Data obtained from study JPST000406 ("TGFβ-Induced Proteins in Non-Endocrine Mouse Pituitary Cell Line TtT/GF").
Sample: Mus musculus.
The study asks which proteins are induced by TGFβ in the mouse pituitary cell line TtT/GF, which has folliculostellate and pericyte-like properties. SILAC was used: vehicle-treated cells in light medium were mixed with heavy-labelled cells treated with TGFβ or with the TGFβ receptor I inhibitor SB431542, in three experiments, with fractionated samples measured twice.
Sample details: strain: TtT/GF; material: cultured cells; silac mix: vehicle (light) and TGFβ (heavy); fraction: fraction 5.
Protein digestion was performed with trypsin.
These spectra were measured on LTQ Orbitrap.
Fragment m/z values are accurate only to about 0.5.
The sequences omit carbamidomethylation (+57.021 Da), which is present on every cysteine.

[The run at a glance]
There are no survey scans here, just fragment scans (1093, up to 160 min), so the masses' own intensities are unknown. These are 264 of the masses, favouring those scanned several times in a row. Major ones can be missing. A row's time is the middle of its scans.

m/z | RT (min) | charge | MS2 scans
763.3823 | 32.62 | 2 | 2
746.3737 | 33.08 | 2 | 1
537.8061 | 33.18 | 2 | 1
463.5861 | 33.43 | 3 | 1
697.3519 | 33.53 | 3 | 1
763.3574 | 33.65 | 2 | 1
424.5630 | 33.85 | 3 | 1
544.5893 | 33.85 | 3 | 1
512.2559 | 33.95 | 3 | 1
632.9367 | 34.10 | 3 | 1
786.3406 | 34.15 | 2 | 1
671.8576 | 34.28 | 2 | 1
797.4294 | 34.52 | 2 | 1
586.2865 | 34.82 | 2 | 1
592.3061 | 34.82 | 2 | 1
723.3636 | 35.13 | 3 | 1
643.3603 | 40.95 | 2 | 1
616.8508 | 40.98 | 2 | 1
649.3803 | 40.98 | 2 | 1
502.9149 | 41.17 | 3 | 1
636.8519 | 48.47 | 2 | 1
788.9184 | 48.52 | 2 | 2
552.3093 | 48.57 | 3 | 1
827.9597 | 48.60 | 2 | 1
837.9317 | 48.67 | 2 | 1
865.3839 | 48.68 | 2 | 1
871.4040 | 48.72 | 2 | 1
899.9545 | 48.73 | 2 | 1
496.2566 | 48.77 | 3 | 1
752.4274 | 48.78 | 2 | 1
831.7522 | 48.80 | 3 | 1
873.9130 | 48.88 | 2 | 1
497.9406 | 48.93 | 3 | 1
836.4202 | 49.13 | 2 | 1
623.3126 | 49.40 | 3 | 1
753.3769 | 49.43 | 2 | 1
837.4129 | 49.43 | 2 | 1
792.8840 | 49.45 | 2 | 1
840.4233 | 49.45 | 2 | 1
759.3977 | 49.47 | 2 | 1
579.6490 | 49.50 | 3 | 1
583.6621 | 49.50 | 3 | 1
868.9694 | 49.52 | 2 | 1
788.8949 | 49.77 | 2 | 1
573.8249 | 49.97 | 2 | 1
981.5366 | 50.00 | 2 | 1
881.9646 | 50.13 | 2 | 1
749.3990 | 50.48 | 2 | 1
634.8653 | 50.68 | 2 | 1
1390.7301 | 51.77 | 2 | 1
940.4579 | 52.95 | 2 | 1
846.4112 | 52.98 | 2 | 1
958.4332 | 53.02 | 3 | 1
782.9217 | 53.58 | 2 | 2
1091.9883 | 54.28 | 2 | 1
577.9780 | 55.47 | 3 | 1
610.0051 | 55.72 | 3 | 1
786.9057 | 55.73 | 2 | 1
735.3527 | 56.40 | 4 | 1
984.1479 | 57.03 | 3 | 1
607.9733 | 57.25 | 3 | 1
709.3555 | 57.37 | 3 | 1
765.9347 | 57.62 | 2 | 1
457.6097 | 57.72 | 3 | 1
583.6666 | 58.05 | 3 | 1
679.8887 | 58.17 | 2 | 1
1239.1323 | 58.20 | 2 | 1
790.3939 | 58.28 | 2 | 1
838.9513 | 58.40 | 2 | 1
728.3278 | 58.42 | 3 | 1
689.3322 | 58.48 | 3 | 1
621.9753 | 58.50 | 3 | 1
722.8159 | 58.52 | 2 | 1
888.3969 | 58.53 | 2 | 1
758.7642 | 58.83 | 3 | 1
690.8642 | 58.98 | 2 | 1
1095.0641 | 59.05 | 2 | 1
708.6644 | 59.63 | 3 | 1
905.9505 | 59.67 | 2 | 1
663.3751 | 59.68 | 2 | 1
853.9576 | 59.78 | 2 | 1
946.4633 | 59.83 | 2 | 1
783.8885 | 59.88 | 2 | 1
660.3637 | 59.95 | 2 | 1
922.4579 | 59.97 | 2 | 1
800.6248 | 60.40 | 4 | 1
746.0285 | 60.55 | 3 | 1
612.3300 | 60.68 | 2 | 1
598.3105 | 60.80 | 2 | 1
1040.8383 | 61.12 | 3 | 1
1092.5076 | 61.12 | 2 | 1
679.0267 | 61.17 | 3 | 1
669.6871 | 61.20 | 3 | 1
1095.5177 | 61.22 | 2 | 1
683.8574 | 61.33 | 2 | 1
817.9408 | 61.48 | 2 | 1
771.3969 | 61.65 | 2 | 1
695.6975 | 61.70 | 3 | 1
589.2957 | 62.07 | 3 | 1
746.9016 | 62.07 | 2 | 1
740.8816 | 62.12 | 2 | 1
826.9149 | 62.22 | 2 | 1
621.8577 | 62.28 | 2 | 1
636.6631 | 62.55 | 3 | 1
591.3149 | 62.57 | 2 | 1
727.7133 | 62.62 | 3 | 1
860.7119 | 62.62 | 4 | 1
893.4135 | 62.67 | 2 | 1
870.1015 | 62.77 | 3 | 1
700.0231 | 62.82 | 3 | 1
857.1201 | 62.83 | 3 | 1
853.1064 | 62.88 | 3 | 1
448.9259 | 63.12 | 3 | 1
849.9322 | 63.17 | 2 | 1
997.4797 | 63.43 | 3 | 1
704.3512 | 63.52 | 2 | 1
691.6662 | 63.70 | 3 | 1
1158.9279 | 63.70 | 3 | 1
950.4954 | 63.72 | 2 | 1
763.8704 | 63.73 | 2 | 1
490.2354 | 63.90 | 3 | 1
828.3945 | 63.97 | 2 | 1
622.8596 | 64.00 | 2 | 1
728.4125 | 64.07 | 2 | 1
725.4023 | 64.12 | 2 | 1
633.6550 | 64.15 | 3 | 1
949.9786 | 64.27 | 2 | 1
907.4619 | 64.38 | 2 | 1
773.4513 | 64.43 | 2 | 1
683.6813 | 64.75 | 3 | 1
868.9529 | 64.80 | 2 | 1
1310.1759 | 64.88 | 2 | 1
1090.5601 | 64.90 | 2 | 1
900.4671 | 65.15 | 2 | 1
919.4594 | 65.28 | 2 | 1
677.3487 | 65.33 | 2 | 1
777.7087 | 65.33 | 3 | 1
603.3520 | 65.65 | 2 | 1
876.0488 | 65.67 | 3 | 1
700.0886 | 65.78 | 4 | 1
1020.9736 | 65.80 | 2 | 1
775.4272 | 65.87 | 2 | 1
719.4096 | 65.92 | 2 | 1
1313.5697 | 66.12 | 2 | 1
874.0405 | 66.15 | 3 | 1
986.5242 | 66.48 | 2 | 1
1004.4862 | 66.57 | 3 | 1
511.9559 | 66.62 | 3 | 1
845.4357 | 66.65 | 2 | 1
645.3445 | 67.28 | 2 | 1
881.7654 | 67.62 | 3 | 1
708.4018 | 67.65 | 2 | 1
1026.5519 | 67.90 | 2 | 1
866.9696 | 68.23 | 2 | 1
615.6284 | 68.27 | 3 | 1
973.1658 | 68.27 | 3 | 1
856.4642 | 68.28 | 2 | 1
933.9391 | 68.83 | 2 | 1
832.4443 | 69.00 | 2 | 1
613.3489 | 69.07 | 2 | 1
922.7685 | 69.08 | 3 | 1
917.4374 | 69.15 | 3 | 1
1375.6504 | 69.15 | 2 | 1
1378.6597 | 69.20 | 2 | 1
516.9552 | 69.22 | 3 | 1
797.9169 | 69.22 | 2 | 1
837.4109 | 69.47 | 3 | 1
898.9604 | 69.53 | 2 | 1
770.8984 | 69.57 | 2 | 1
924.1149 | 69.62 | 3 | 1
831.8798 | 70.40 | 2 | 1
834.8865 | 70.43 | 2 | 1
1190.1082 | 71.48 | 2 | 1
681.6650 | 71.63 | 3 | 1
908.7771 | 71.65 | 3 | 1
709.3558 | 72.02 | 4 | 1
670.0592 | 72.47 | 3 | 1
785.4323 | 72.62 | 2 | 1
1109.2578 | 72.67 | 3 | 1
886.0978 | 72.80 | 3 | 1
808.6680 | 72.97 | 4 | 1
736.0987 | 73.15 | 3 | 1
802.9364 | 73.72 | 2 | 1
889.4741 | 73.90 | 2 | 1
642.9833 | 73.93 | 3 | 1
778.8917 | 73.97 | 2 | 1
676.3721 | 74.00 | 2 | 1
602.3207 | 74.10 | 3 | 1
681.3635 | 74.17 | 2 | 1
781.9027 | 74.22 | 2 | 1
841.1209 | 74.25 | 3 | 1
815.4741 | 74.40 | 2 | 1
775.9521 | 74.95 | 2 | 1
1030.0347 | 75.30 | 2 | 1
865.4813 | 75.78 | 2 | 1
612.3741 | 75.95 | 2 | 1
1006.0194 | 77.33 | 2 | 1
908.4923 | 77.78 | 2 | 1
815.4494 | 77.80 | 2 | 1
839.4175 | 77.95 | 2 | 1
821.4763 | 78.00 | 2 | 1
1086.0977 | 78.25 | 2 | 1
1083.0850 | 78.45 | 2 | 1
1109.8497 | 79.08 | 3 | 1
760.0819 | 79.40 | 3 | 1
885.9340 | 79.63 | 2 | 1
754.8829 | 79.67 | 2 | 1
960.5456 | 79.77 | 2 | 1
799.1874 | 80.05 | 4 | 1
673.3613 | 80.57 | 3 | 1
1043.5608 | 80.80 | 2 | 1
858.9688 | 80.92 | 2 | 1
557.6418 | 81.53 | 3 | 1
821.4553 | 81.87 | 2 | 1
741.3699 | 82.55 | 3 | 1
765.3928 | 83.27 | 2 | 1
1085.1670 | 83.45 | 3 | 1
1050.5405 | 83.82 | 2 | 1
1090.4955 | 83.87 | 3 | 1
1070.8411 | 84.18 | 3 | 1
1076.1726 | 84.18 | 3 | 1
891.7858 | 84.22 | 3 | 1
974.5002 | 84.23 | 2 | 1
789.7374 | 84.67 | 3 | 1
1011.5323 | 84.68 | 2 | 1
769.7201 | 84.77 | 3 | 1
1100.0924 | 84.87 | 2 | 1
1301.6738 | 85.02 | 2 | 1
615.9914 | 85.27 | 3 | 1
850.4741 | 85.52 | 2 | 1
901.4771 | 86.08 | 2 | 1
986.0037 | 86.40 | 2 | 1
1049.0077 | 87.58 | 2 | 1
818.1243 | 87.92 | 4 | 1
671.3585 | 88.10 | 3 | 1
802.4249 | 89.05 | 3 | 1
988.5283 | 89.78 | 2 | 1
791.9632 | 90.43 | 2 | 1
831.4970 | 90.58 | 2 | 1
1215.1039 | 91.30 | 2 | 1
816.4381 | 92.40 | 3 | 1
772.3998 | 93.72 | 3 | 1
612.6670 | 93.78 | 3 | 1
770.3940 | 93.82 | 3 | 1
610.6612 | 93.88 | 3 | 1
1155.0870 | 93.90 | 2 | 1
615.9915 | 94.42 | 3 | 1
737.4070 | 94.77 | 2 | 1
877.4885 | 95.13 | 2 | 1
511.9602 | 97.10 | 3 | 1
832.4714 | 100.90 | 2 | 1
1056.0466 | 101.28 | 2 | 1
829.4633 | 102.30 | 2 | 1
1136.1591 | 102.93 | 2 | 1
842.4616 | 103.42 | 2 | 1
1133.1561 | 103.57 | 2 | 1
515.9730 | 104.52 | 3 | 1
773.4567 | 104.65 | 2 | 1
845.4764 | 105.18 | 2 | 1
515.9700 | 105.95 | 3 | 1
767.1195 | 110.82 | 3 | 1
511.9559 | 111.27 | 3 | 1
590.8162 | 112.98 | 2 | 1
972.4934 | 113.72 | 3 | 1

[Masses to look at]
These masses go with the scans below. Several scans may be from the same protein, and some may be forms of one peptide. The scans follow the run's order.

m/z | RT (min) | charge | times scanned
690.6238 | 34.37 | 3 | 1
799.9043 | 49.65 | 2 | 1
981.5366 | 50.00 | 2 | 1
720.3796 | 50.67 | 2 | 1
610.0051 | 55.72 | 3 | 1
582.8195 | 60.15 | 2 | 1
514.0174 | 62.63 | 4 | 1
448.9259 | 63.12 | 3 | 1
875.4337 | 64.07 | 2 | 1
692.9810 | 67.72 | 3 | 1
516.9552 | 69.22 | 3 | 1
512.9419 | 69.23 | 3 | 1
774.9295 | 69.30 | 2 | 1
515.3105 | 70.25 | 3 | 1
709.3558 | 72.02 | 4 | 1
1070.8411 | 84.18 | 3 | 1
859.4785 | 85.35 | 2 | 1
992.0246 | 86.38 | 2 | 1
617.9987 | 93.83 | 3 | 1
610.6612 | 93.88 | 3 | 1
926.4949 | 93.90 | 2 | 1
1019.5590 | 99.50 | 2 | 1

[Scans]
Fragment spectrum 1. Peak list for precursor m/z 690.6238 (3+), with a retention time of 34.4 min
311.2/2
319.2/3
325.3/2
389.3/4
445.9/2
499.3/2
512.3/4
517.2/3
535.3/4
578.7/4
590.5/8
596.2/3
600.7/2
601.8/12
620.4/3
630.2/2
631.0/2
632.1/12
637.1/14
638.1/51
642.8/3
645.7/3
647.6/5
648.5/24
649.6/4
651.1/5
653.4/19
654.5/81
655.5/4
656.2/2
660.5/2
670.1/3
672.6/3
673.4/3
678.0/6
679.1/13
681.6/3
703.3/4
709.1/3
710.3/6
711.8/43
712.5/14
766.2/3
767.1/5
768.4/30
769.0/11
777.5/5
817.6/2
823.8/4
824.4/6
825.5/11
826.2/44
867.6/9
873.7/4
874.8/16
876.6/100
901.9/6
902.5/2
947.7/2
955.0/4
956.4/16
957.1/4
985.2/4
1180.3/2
Marked peaks: 319.2 b3; 512.3 y4; 535.3 b5; 590.5 y10(2+) or b10(2+); 630.2 b6-H2O; 632.1 y16-H2O(3+) or y5-NH3; 638.1 y16(3+) or b11-H2O(2+); 654.5 y11(2+); 768.4 y13(2+); 777.5 y7; 826.2 y14(2+); 867.6 y15-H2O(2+); 876.6 y15(2+); 956.4 y16(2+); 985.2 y17(2+); 1180.3 b10
Matches:
#1 TGCTDINECEIGAHNCGR(+6.02) 0.99
Protein: Fibrillin-1 (Fbn1, Q61554)

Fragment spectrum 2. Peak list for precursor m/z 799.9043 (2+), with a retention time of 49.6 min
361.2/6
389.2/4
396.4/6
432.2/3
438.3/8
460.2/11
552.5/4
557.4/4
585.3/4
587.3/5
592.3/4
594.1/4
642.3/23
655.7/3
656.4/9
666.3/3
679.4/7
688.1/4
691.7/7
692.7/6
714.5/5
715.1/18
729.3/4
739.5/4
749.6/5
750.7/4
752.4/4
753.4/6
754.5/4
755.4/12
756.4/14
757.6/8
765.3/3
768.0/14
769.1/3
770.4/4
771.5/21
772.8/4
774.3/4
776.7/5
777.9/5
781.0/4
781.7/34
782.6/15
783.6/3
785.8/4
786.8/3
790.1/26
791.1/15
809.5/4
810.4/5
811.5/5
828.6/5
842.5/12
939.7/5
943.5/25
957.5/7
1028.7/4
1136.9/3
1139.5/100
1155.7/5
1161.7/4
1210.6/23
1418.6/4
Marked peaks: 361.2 a4; 389.2 b4; 432.2 a5; 438.3 y3; 460.2 b5; 557.4 b6; 585.3 y4; 642.3 y5; 656.4 b7; 679.4 y12(2+); 715.1 y13(2+); 739.5 b8-H2O; 753.4 y6-H2O; 771.5 y6; 810.4 b9-H2O; 828.6 b9; 842.5 y7; 943.5 y8; 957.5 b10; 1139.5 y10; 1161.7 b12; 1210.6 y11; 1418.6 b14
Matches:
#1 VAAM(+15.99)APVTAEGFQER(+6.02) 0.99
Protein: Cytoplasmic 60S subunit biogenesis factor ZNF622 (Znf622, Q91VY9)

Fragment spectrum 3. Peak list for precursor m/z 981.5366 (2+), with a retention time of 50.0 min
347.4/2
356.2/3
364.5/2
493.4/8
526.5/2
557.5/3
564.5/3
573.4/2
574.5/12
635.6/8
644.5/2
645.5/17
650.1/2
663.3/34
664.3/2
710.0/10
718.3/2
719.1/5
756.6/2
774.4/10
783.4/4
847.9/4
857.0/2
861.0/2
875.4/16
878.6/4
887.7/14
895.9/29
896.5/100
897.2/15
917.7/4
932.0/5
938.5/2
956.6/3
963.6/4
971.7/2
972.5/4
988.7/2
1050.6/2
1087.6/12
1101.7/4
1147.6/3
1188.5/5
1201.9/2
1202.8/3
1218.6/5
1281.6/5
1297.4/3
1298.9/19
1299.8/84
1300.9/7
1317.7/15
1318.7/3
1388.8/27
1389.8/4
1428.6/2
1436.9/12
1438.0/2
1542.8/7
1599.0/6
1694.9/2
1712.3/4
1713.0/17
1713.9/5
Marked peaks: 557.5 y5-NH3; 574.5 y5; 645.5 y6; 663.3 b6; 664.3 b6 13C; 710.0 y13-H2O(2+); 719.1 y13(2+); 756.6 y7-H2O; 774.4 y7; 857.0 b16(2+); 875.4 y8; 887.7 y16-H2O(2+); 896.5 y16(2+); 932.0 y17(2+); 956.6 b9-H2O; 972.5 p-H2O(2+); 988.7 y9; 1087.6 b10; 1101.7 y10; 1202.8 y11; 1299.8 y12; 1300.9 y12 13C; 1317.7 b12; 1318.7 b12 13C; 1388.8 b13; 1389.8 b13 13C; 1436.9 y13; 1438.0 y13 13C; 1599.0 b15; 1713.0 b16; 1713.9 b16 13C
Matches:
#1 VAPEEHPTLLTEAPLNPK(+6.02) 0.99
Protein: Actin, alpha cardiac muscle 1 (Actc1, P68033) (or a close relative)

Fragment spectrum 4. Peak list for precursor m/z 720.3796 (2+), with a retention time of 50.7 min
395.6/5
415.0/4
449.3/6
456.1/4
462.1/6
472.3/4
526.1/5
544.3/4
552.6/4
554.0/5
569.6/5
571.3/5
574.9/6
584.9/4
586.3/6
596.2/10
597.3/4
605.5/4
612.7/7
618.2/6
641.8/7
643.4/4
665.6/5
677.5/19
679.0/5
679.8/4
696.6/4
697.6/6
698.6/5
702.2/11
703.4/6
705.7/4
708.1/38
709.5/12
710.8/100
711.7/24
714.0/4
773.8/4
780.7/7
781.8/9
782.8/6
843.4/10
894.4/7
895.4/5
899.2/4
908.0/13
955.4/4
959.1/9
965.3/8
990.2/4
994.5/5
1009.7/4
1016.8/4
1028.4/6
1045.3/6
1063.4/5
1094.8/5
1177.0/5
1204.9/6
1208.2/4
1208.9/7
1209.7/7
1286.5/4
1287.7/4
Marked peaks: 781.8 y7; 894.4 y8; 895.4 y8 13C; 1209.7 y11
Matches:
#1 MVNSNLASVEELK(+6.02) 0.90
Protein: Pyruvate dehydrogenase E1 component subunit alpha, somatic form, mitochondrial (Pdha1, P35486)

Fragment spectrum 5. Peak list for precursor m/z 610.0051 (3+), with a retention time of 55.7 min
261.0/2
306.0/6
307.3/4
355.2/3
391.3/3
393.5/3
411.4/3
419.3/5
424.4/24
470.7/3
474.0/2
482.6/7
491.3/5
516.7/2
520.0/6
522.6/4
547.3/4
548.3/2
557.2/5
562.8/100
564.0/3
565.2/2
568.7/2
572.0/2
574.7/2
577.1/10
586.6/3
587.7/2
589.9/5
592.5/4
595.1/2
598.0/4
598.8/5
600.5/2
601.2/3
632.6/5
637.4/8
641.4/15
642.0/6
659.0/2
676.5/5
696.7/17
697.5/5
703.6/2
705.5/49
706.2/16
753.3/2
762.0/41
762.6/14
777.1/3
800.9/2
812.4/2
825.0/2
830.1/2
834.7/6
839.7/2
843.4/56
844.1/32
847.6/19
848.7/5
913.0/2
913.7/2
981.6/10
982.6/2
Marked peaks: 393.5 y3; 419.3 b4; 424.4 b8(2+) or y7(2+); 520.0 y9(2+); 547.3 b5; 548.3 b5 13C; 562.8 y14(3+); 577.1 y10(2+); 637.4 y5; 641.4 y11(2+); 676.5 b6; 696.7 y12-H2O(2+); 705.5 y12(2+); 762.0 y13(2+); 843.4 y14(2+); 847.6 y7; 848.7 y7 13C; 981.6 b9 or y8
Matches:
#1 AAYLQENGK(+6.02)PLDEVLR(+6.02) 0.99
Protein: Annexin A1 (Anxa1, P10107)

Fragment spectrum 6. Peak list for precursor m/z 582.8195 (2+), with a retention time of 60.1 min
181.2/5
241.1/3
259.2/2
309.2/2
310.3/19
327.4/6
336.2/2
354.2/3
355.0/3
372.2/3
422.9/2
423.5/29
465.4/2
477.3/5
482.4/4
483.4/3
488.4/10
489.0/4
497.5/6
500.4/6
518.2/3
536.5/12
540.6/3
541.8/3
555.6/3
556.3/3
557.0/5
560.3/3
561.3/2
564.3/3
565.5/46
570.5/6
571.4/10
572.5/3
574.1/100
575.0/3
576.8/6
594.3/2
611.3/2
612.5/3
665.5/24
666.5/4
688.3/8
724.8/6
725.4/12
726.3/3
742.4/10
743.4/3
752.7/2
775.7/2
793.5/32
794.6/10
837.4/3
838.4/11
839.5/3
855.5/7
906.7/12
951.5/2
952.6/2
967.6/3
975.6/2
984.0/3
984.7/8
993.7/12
Marked peaks: 181.2 y1; 241.1 b3-H2O; 259.2 b3; 310.3 y2; 354.2 b4-H2O; 423.5 y3; 482.4 b5-H2O; 488.4 y8-H2O(2+); 500.4 b5; 536.5 y4; 574.1 p-H2O(2+); 611.3 b6-H2O; 665.5 y5; 666.5 y5 13C; 725.4 b7-NH3; 726.3 b7-NH3 13C; 742.4 b7; 743.4 b7 13C; 793.5 y6; 794.6 y6 13C; 855.5 b8; 906.7 y7; 967.6 b9-NH3; 975.6 y8-H2O; 984.7 b9; 993.7 y8
Matches:
#1 GNSLQEILER(+6.02) 0.99
Protein: Vigilin (Hdlbp, Q8VDJ3)

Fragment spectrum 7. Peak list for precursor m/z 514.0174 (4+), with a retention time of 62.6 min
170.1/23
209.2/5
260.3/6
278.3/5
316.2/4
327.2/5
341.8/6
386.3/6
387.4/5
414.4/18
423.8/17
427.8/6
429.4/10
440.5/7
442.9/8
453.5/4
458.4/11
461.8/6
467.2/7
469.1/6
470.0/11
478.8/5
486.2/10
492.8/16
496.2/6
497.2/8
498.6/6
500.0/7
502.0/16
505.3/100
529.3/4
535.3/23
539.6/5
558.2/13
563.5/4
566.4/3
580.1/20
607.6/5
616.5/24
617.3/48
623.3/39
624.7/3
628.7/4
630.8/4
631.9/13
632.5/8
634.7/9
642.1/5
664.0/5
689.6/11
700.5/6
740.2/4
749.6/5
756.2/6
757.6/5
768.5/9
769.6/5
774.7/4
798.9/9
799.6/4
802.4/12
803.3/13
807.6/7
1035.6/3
Marked peaks: 316.2 b2; 327.2 y3; 429.4 b10(3+); 453.5 y9(2+); 470.0 b7(2+); 492.8 y10-H2O(2+); 502.0 y10(2+); 535.3 y15(3+); 558.2 y11(2+); 580.1 y16(3+); 617.3 y17-H2O(3+); 623.3 y17(3+); 631.9 y12(2+); 689.6 y13(2+); 700.5 b12(2+); 768.5 y8; 769.6 y8 13C; 802.4 y15(2+); 807.6 b14(2+)
Matches:
#1 WEK(+6.02)PEDFIPHGGDVLSSK(+6.02) 0.99
Protein: WW domain-binding protein 4 (Wbp4, Q61048)

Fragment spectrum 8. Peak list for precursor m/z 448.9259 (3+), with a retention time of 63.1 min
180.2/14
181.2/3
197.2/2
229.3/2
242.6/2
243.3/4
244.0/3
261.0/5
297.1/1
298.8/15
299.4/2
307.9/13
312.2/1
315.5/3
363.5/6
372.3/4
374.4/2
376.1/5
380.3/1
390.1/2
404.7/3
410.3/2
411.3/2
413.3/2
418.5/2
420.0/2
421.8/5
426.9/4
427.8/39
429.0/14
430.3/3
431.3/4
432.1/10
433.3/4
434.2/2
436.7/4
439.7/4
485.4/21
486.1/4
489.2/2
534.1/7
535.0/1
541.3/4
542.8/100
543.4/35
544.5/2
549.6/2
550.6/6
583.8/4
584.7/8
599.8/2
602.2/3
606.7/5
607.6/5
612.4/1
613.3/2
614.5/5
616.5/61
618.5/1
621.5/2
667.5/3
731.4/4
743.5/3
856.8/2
Marked peaks: 261.0 b2; 298.8 y5-H2O(2+); 307.9 y5(2+); 372.3 y6(2+); 376.1 b3; 485.4 y4; 542.8 y9(2+); 602.2 b5; 614.5 y5; 616.5 y10(2+); 731.4 b6; 743.5 y6
Matches:
#1 LM(+15.99)DLLEEGLK(+6.02)R(+6.02) 0.99
Protein: Arginine--tRNA ligase, cytoplasmic (Rars1, Q9D0I9)

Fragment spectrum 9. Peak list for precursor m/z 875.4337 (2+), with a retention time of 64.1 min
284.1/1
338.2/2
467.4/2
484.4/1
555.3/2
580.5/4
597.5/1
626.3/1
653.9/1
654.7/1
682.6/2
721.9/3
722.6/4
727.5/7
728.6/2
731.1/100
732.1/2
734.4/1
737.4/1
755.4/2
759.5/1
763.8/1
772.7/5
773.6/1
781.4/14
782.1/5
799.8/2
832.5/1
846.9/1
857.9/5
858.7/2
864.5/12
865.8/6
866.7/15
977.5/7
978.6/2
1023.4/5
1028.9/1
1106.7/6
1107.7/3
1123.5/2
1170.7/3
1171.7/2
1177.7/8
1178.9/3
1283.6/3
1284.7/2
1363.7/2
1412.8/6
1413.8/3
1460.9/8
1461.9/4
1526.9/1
Marked peaks: 338.2 y3; 467.4 y4; 580.5 y5; 682.6 y12(2+); 721.9 y13-H2O(2+); 727.5 y6; 728.6 y6 13C; 731.1 y13(2+); 781.4 y14(2+); 864.5 y7; 866.7 p-H2O(2+); 977.5 y8; 978.6 y8 13C; 1023.4 b10; 1106.7 y9; 1107.7 y9 13C; 1170.7 b11; 1171.7 b11 13C; 1177.7 y10; 1283.6 b12; 1284.7 b12 13C; 1363.7 y12; 1412.8 b13; 1413.8 b13 13C; 1460.9 y13; 1461.9 y13 13C
Matches:
#1 GMTPGEAEIHFLENAK(+6.02) 0.99
Protein: Band 4.1-like protein 1 (Epb41l1, Q9Z2H5)

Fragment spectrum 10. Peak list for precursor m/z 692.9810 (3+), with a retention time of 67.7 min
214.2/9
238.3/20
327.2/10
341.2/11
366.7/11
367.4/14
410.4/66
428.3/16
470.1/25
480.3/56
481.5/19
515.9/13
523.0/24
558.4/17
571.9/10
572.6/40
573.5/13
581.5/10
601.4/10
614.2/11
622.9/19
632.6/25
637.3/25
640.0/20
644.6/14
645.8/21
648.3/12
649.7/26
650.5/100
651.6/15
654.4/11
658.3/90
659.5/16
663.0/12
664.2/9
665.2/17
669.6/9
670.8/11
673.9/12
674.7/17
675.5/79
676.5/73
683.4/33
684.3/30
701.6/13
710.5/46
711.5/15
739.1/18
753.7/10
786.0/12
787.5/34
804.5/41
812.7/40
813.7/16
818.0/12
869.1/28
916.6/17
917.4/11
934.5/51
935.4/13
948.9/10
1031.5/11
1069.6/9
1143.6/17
Marked peaks: 341.2 y2; 470.1 y3; 572.6 b10(2+); 581.5 y9(2+); 601.4 y4; 645.8 b11(2+); 658.3 y5; 659.5 y5 13C; 663.0 y10(2+); 701.6 b12-H2O(2+); 710.5 b12(2+); 739.1 b13(2+); 787.5 y6; 804.5 b14(2+); 869.1 b15(2+); 916.6 b8 or y7-H2O; 934.5 y7; 935.4 y7 13C; 948.9 b16(2+); 1143.6 b10
Matches:
#1 THNSALEYNIFEGMECR(+6.02) 0.99
Protein: Dihydropyrimidinase-related protein 2 (Dpysl2, O08553)

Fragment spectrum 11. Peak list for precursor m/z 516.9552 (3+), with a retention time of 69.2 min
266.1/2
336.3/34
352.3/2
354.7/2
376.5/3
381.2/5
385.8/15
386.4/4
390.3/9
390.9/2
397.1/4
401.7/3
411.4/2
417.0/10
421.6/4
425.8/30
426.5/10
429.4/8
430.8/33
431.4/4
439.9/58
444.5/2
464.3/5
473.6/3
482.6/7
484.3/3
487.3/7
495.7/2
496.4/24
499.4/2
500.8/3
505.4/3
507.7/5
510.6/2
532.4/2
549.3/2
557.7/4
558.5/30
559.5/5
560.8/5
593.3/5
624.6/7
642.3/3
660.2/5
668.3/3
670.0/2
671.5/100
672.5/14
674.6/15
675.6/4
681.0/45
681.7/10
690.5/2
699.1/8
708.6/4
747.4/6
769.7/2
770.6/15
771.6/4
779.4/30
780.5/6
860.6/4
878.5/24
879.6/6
Marked peaks: 336.3 y5(2+); 385.8 y6(2+); 390.3 b7(2+); 417.0 y10(3+); 429.4 y3; 430.8 b8-H2O(2+); 439.9 b8(2+); 464.3 b4; 496.4 b9(2+); 558.5 y4; 559.5 y4 13C; 671.5 y5; 672.5 y5 13C; 681.0 y11(2+); 699.1 b12(2+); 770.6 y6; 771.6 y6 13C; 779.4 b7; 780.5 b7 13C; 860.6 b8-H2O; 878.5 b8; 879.6 b8 13C
Matches:
#1 GMLR(+6.02)EDAVLEYLK(+6.02) 0.99
Protein: Moesin (Msn, P26041)

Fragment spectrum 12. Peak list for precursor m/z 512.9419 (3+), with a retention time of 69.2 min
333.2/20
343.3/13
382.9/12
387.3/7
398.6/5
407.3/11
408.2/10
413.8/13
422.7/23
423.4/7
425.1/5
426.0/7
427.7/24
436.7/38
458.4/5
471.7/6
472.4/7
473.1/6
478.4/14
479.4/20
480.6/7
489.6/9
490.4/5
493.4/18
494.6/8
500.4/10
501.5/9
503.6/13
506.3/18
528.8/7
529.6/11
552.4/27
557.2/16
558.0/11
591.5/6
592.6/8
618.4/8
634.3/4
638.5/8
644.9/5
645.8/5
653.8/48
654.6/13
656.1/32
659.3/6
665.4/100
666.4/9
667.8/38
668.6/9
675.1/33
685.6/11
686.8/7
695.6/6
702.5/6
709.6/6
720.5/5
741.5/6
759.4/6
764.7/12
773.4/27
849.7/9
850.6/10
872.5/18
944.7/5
Marked peaks: 333.2 y5(2+); 382.9 y6(2+); 387.3 b7(2+); 423.4 y3; 436.7 b8(2+); 458.4 b4; 493.4 b9(2+); 552.4 y4; 618.4 y10(2+); 665.4 y5; 666.4 y5 13C; 675.1 y11(2+); 702.5 b6; 773.4 b7; 872.5 b8
Matches:
#1 GMLREDAVLEYLK 0.99
Protein: Moesin (Msn, P26041)

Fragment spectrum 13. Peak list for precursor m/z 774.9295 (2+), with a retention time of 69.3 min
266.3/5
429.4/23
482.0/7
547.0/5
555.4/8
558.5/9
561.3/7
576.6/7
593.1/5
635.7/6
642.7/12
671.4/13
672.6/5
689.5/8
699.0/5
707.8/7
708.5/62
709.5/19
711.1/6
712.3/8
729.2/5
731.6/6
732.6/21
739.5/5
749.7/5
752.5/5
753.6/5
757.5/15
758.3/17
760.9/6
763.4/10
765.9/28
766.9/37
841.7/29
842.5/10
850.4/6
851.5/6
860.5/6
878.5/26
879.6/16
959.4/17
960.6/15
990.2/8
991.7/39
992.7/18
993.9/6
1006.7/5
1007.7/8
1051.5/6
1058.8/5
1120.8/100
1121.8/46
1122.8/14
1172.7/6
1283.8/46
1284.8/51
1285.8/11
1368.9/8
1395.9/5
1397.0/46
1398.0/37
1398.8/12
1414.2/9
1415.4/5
The same neutral mass as scan 11, at another charge and at about the same time. The peaks in common include scan 11's b8, b12(2+), y3, y4 and y5.
Marked peaks: 266.3 y2; 429.4 y3; 558.5 y4; 642.7 b11(2+); 671.4 y5; 672.6 y5 13C; 699.0 b12(2+); 708.5 b6; 709.5 b6 13C; 752.5 y6-H2O; 765.9 p-H2O(2+); 766.9 p-NH3(2+); 841.7 y7; 842.5 y7 13C; 860.5 b8-H2O; 878.5 b8; 879.6 b8 13C; 991.7 b9; 992.7 b9 13C; 1120.8 b10; 1121.8 b10 13C; 1283.8 b11; 1368.9 a12; 1397.0 b12; 1398.0 b12 13C
Matches:
#1 GMLR(+6.02)EDAVLEYLK(+6.02) 0.99
Protein: Moesin (Msn, P26041)

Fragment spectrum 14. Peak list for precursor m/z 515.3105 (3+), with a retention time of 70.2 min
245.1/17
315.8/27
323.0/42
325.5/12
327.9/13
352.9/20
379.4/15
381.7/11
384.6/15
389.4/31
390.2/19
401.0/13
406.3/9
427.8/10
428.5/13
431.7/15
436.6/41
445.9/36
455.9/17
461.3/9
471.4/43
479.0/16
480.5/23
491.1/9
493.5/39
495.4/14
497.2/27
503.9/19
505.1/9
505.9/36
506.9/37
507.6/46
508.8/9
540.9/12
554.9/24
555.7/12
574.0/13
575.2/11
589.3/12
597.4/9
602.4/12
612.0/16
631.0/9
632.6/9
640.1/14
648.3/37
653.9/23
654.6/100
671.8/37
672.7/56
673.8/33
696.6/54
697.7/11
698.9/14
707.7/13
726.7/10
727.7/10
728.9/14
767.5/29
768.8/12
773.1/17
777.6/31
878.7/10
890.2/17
Marked peaks: 323.0 y3; 384.6 y7(2+); 389.4 b7(2+); 436.6 y4; 445.9 b8(2+); 507.6 y5; 554.9 b10(2+); 640.1 b12(2+) or y12-H2O(2+); 648.3 b6; 654.6 y6; 696.6 b13(2+); 767.5 y7; 777.6 b7
Matches:
#1 LK(+6.02)DEGVELFAIGIK(+6.02) 0.99
Protein: Collagen alpha-1(XII) chain (Col12a1, Q60847)

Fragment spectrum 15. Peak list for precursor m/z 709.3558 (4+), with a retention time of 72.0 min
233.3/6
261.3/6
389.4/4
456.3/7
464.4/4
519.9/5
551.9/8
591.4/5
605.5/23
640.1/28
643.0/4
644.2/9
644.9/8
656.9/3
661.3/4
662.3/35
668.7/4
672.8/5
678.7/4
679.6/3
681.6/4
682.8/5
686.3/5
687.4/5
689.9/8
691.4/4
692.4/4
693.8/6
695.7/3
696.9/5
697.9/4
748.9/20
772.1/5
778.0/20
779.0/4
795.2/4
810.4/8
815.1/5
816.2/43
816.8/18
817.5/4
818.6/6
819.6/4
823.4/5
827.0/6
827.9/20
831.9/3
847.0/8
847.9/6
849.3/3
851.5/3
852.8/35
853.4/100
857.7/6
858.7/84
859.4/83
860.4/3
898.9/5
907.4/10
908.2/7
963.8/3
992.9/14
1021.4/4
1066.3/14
Marked peaks: 233.3 a2; 261.3 b2; 389.4 b3; 605.5 y15(3+); 640.1 b11(2+); 662.3 y17(3+); 748.9 y19(3+); 778.0 y20(3+); 816.2 y21(3+); 827.9 y14(2+); 851.5 b7; 858.7 y22(3+); 907.4 y15(2+); 992.9 y17(2+); 1021.4 b9; 1066.3 y18(2+)
Matches:
#1 FIQDSIFGLCPHM(+15.99)TEDNK(+6.02)DLIQGK(+6.02) 0.98
Protein: Protein disulfide-isomerase A3 (Pdia3, P27773)

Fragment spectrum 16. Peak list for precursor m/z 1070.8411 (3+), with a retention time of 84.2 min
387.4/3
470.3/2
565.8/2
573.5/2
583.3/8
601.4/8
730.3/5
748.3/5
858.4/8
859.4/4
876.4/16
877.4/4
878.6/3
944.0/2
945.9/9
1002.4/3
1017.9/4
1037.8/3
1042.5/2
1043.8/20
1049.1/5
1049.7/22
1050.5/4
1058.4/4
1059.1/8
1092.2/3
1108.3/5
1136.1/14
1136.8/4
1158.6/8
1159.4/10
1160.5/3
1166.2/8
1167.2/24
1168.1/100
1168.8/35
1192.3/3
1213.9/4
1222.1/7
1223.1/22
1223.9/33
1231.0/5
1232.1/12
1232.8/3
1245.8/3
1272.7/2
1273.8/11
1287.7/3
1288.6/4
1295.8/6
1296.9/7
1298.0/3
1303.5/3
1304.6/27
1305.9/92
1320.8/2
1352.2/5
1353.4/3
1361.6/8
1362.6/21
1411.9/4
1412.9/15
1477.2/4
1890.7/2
Marked peaks: 583.3 b5-H2O; 601.4 b5; 730.3 b6-H2O; 748.3 b6; 858.4 b7-H2O; 876.4 b7; 877.4 b7 13C; 945.9 y17(2+); 1002.4 y18(2+); 1042.5 b9-H2O; 1159.4 y21-H2O(2+) or y21-NH3(2+); 1167.2 b21(2+); 1168.1 y21(2+); 1223.1 y22-H2O(2+); 1223.9 y22-NH3(2+); 1232.1 y22(2+); 1303.5 b11-NH3; 1305.9 y23(2+); 1320.8 b11; 1362.6 y24(2+); 1412.9 y25(2+); 1477.2 y26(2+); 1890.7 y17
Matches:
#1 CPETLFQPSFIGMESAGIHETTYNSIM(+15.99)K(+6.02) 0.85
#2 other 0.15
Protein: Actin, alpha cardiac muscle 1 (Actc1, P68033) (or a close relative)

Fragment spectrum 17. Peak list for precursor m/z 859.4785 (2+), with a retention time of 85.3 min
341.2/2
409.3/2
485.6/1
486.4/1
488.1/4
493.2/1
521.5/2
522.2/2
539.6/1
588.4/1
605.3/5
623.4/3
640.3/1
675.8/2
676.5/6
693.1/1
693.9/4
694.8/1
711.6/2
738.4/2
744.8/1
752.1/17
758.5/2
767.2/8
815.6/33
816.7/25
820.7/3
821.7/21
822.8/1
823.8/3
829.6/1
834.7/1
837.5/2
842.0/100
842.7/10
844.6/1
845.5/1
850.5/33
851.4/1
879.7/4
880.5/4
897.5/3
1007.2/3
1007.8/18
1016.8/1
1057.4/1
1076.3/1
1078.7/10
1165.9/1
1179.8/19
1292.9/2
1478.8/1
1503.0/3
Marked peaks: 409.3 b4-NH3; 521.5 b5-H2O; 623.4 b6-NH3; 752.1 y13(2+); 821.7 y7; 822.8 y7 13C; 850.5 p-H2O(2+); 879.7 b8-H2O; 880.5 b8-NH3; 897.5 b8; 1007.8 y8; 1078.7 y9; 1179.8 y10; 1292.9 y11; 1503.0 y13
Matches:
#1 QSPLITAWPEELISK(+6.02) 0.99
Protein: GDH/6PGL endoplasmic bifunctional protein (H6pd, Q8CFX1)

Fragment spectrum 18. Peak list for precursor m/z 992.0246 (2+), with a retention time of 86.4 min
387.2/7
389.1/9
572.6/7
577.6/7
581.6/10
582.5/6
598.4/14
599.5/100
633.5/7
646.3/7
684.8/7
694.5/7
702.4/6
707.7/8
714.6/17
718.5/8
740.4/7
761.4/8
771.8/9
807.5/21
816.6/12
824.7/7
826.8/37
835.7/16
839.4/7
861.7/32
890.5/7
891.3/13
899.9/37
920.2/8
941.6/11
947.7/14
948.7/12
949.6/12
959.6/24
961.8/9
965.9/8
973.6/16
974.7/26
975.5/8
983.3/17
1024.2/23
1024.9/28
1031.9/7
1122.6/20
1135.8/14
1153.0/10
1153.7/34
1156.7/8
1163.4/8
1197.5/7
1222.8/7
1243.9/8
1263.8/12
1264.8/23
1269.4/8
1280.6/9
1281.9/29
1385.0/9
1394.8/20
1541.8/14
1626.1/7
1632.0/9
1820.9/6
Marked peaks: 572.6 b5-NH3; 577.6 y9(2+); 599.5 y5; 702.4 b6; 714.6 y6; 771.8 y12(2+); 826.8 y13-H2O(2+); 835.7 y13(2+); 861.7 y7; 891.3 y14-H2O(2+); 899.9 y14(2+); 941.6 b8-H2O; 947.7 y15-H2O(2+); 959.6 b8; 983.3 p-H2O(2+); 1024.9 y8; 1122.6 b9; 1135.8 y9-H2O; 1153.7 y9; 1263.8 y10-H2O; 1264.8 y10-NH3; 1281.9 y10; 1385.0 b11; 1394.8 y11; 1541.8 y12
Matches:
#1 ALEQFLQEYFDGNLK(+6.02)R(+6.02) 0.99
Protein: Protein disulfide-isomerase A3 (Pdia3, P27773)

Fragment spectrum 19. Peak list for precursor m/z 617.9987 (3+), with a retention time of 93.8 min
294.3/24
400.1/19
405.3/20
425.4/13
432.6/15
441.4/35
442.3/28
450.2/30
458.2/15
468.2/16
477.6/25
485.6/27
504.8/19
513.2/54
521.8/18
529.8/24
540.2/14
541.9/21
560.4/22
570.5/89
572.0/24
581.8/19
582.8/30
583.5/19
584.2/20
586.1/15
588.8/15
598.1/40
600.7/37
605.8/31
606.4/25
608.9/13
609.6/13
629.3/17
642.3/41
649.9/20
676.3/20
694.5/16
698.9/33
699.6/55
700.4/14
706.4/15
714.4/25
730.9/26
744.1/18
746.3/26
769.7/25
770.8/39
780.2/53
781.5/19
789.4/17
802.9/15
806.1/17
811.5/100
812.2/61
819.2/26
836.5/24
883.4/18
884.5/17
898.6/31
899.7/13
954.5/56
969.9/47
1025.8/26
Marked peaks: 294.3 y2; 441.4 y3; 458.2 b5; 485.6 y8(2+); 513.2 b11(2+); 541.9 y9(2+); 570.5 y4; 642.3 b13(2+); 699.6 y5; 700.4 y5 13C; 706.4 b14(2+); 770.8 b8; 780.2 b15(2+); 811.5 y15(2+); 898.6 y7; 899.7 y7 13C; 954.5 b10; 1025.8 b11
Matches:
#1 MVGGIAQIIAAQEEM(+15.99)LR(+6.02) 0.99
Protein: Talin-1 (Tln1, P26039)

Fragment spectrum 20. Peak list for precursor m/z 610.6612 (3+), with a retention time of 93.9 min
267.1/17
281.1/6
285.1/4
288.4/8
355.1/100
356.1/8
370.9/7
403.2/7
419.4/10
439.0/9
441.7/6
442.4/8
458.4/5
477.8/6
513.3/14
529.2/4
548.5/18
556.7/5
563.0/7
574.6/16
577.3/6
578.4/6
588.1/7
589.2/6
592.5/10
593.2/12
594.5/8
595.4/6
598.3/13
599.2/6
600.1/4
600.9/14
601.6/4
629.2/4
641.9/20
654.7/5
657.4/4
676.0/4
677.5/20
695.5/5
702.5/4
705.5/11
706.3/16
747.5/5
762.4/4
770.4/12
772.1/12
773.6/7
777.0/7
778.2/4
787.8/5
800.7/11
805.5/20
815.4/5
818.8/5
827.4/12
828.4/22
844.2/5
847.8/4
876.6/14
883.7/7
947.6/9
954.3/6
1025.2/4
Against scan 19, this peptide measures about 22.01 Da lighter. Recurring here: scan 19's b5, b8, b11(2+) and b13(2+). Shifted by that mass, divided by the ion's charge: that scan's y3 to 419.4, y4 to 548.5, y5 to 677.5, y7 to 876.6, y15(2+) to 800.7.
Marked peaks: 419.4 y3; 439.0 y7(2+); 442.4 b9(2+); 458.4 b5; 513.3 b11(2+); 548.5 y4; 641.9 b13(2+); 657.4 b7; 677.5 y5; 770.4 b8; 772.1 y14(2+) or b15(2+); 800.7 y15(2+); 805.5 y6; 828.4 b16(2+); 876.6 y7; 883.7 b9; 947.6 y8
Matches:
#1 MVGGIAQIIAAQEEMLR 0.99
Protein: Talin-1 (Tln1, P26039)

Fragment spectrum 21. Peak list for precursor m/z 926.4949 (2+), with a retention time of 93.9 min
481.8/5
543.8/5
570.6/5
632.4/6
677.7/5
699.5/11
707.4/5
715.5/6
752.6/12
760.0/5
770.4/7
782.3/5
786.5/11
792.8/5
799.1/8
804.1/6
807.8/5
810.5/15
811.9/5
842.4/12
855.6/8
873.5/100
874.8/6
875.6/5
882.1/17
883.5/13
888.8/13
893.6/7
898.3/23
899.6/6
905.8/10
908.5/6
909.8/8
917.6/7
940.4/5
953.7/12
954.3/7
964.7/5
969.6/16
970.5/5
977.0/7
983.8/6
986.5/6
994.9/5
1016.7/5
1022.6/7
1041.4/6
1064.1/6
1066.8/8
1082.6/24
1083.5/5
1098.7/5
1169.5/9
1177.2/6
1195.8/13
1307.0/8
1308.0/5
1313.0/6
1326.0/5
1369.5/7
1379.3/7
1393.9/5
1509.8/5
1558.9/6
The same neutral mass as scan 19, in a different charge state and at about the same time. The peaks in common include that scan's b8, y5 and y7.
Marked peaks: 699.5 y5; 752.6 b8-H2O; 770.4 b8; 810.5 y6-NH3; 883.5 b9; 898.3 y7; 917.6 p-H2O(2+); 969.6 y8; 970.5 y8 13C; 1082.6 y9; 1083.5 y9 13C; 1195.8 y10; 1393.9 b14-H2O; 1558.9 b15
Matches:
#1 MVGGIAQIIAAQEEM(+15.99)LR(+6.02) 0.99
Protein: Talin-1 (Tln1, P26039)

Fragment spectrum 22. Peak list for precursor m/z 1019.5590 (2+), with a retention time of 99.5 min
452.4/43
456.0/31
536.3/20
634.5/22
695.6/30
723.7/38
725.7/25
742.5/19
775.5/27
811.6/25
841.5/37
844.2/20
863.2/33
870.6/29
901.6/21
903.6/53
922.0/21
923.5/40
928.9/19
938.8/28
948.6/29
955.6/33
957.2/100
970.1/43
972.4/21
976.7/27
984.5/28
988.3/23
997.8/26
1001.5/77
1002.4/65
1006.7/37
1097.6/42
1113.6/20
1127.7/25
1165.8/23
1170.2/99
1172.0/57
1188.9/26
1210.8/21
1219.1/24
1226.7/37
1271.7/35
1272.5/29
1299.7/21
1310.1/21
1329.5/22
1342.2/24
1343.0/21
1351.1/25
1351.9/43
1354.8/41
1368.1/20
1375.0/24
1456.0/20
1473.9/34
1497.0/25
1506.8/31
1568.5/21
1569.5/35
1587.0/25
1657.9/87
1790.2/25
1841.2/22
Marked peaks: 452.4 y4; 863.2 y16(2+); 870.6 y8; 923.5 b9-H2O; 970.1 y18(2+); 1097.6 y10; 1226.7 y11; 1354.8 y12; 1473.9 b14; 1587.0 b15; 1657.9 b16
Matches:
#1 VLTVTAVQENLM(+15.99)SALAEAR(+6.02) 0.90
Protein: Trifunctional purine biosynthetic protein adenosine-3 (Gart, Q64737)

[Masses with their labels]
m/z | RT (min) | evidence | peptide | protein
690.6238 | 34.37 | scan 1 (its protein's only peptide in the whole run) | TGCTDINECEIGAHNCGR(+6.02) | Fbn1 (rests on one peptide)
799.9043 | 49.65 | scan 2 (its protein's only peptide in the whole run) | VAAM(+15.99)APVTAEGFQER(+6.02) | Znf622 (rests on one peptide)
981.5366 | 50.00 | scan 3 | VAPEEHPTLLTEAPLNPK(+6.02) | Actc1 (or a close relative)
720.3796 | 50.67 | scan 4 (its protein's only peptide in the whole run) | MVNSNLASVEELK(+6.02) | Pdha1 (rests on one peptide)
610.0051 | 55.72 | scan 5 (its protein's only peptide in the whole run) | AAYLQENGK(+6.02)PLDEVLR(+6.02) | Anxa1 (rests on one peptide)
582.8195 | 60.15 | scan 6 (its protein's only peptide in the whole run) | GNSLQEILER(+6.02) | Hdlbp (rests on one peptide)
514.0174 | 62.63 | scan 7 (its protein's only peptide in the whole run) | WEK(+6.02)PEDFIPHGGDVLSSK(+6.02) | Wbp4 (rests on one peptide)
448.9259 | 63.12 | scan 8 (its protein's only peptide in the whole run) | LM(+15.99)DLLEEGLK(+6.02)R(+6.02) | Rars1 (rests on one peptide)
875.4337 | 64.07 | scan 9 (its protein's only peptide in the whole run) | GMTPGEAEIHFLENAK(+6.02) | Epb41l1 (rests on one peptide)
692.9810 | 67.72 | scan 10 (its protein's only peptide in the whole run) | THNSALEYNIFEGMECR(+6.02) | Dpysl2 (rests on one peptide)
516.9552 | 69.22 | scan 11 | GMLR(+6.02)EDAVLEYLK(+6.02) | Msn
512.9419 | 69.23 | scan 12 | GMLREDAVLEYLK | Msn
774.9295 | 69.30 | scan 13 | GMLR(+6.02)EDAVLEYLK(+6.02) | Msn
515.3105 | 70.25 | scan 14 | LK(+6.02)DEGVELFAIGIK(+6.02) | Col12a1
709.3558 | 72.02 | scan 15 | FIQDSIFGLCPHM(+15.99)TEDNK(+6.02)DLIQGK(+6.02) | Pdia3
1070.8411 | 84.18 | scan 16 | CPETLFQPSFIGMESAGIHETTYNSIM(+15.99)K(+6.02) | Actc1 (or a close relative)
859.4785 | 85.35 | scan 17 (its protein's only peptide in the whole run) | QSPLITAWPEELISK(+6.02) | H6pd (rests on one peptide)
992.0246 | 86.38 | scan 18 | ALEQFLQEYFDGNLK(+6.02)R(+6.02) | Pdia3
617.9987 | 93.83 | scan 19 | MVGGIAQIIAAQEEM(+15.99)LR(+6.02) | Tln1
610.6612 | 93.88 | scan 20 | MVGGIAQIIAAQEEMLR | Tln1
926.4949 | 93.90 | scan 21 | MVGGIAQIIAAQEEM(+15.99)LR(+6.02) | Tln1
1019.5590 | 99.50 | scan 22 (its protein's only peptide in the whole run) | VLTVTAVQENLM(+15.99)SALAEAR(+6.02) | Gart (rests on one peptide)

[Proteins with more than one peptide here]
- Scans 3 and 16: 2 peptides of Actin, alpha cardiac muscle 1 (Actc1, P68033). These scans cover residues 98-115 and 259-286 of its 377 residues. Each could also come from a close relative.
- Scans 15 and 18: 2 peptides of Protein disulfide-isomerase A3 (Pdia3, P27773). These scans cover residues 235-258 and 348-363 of its 505 residues.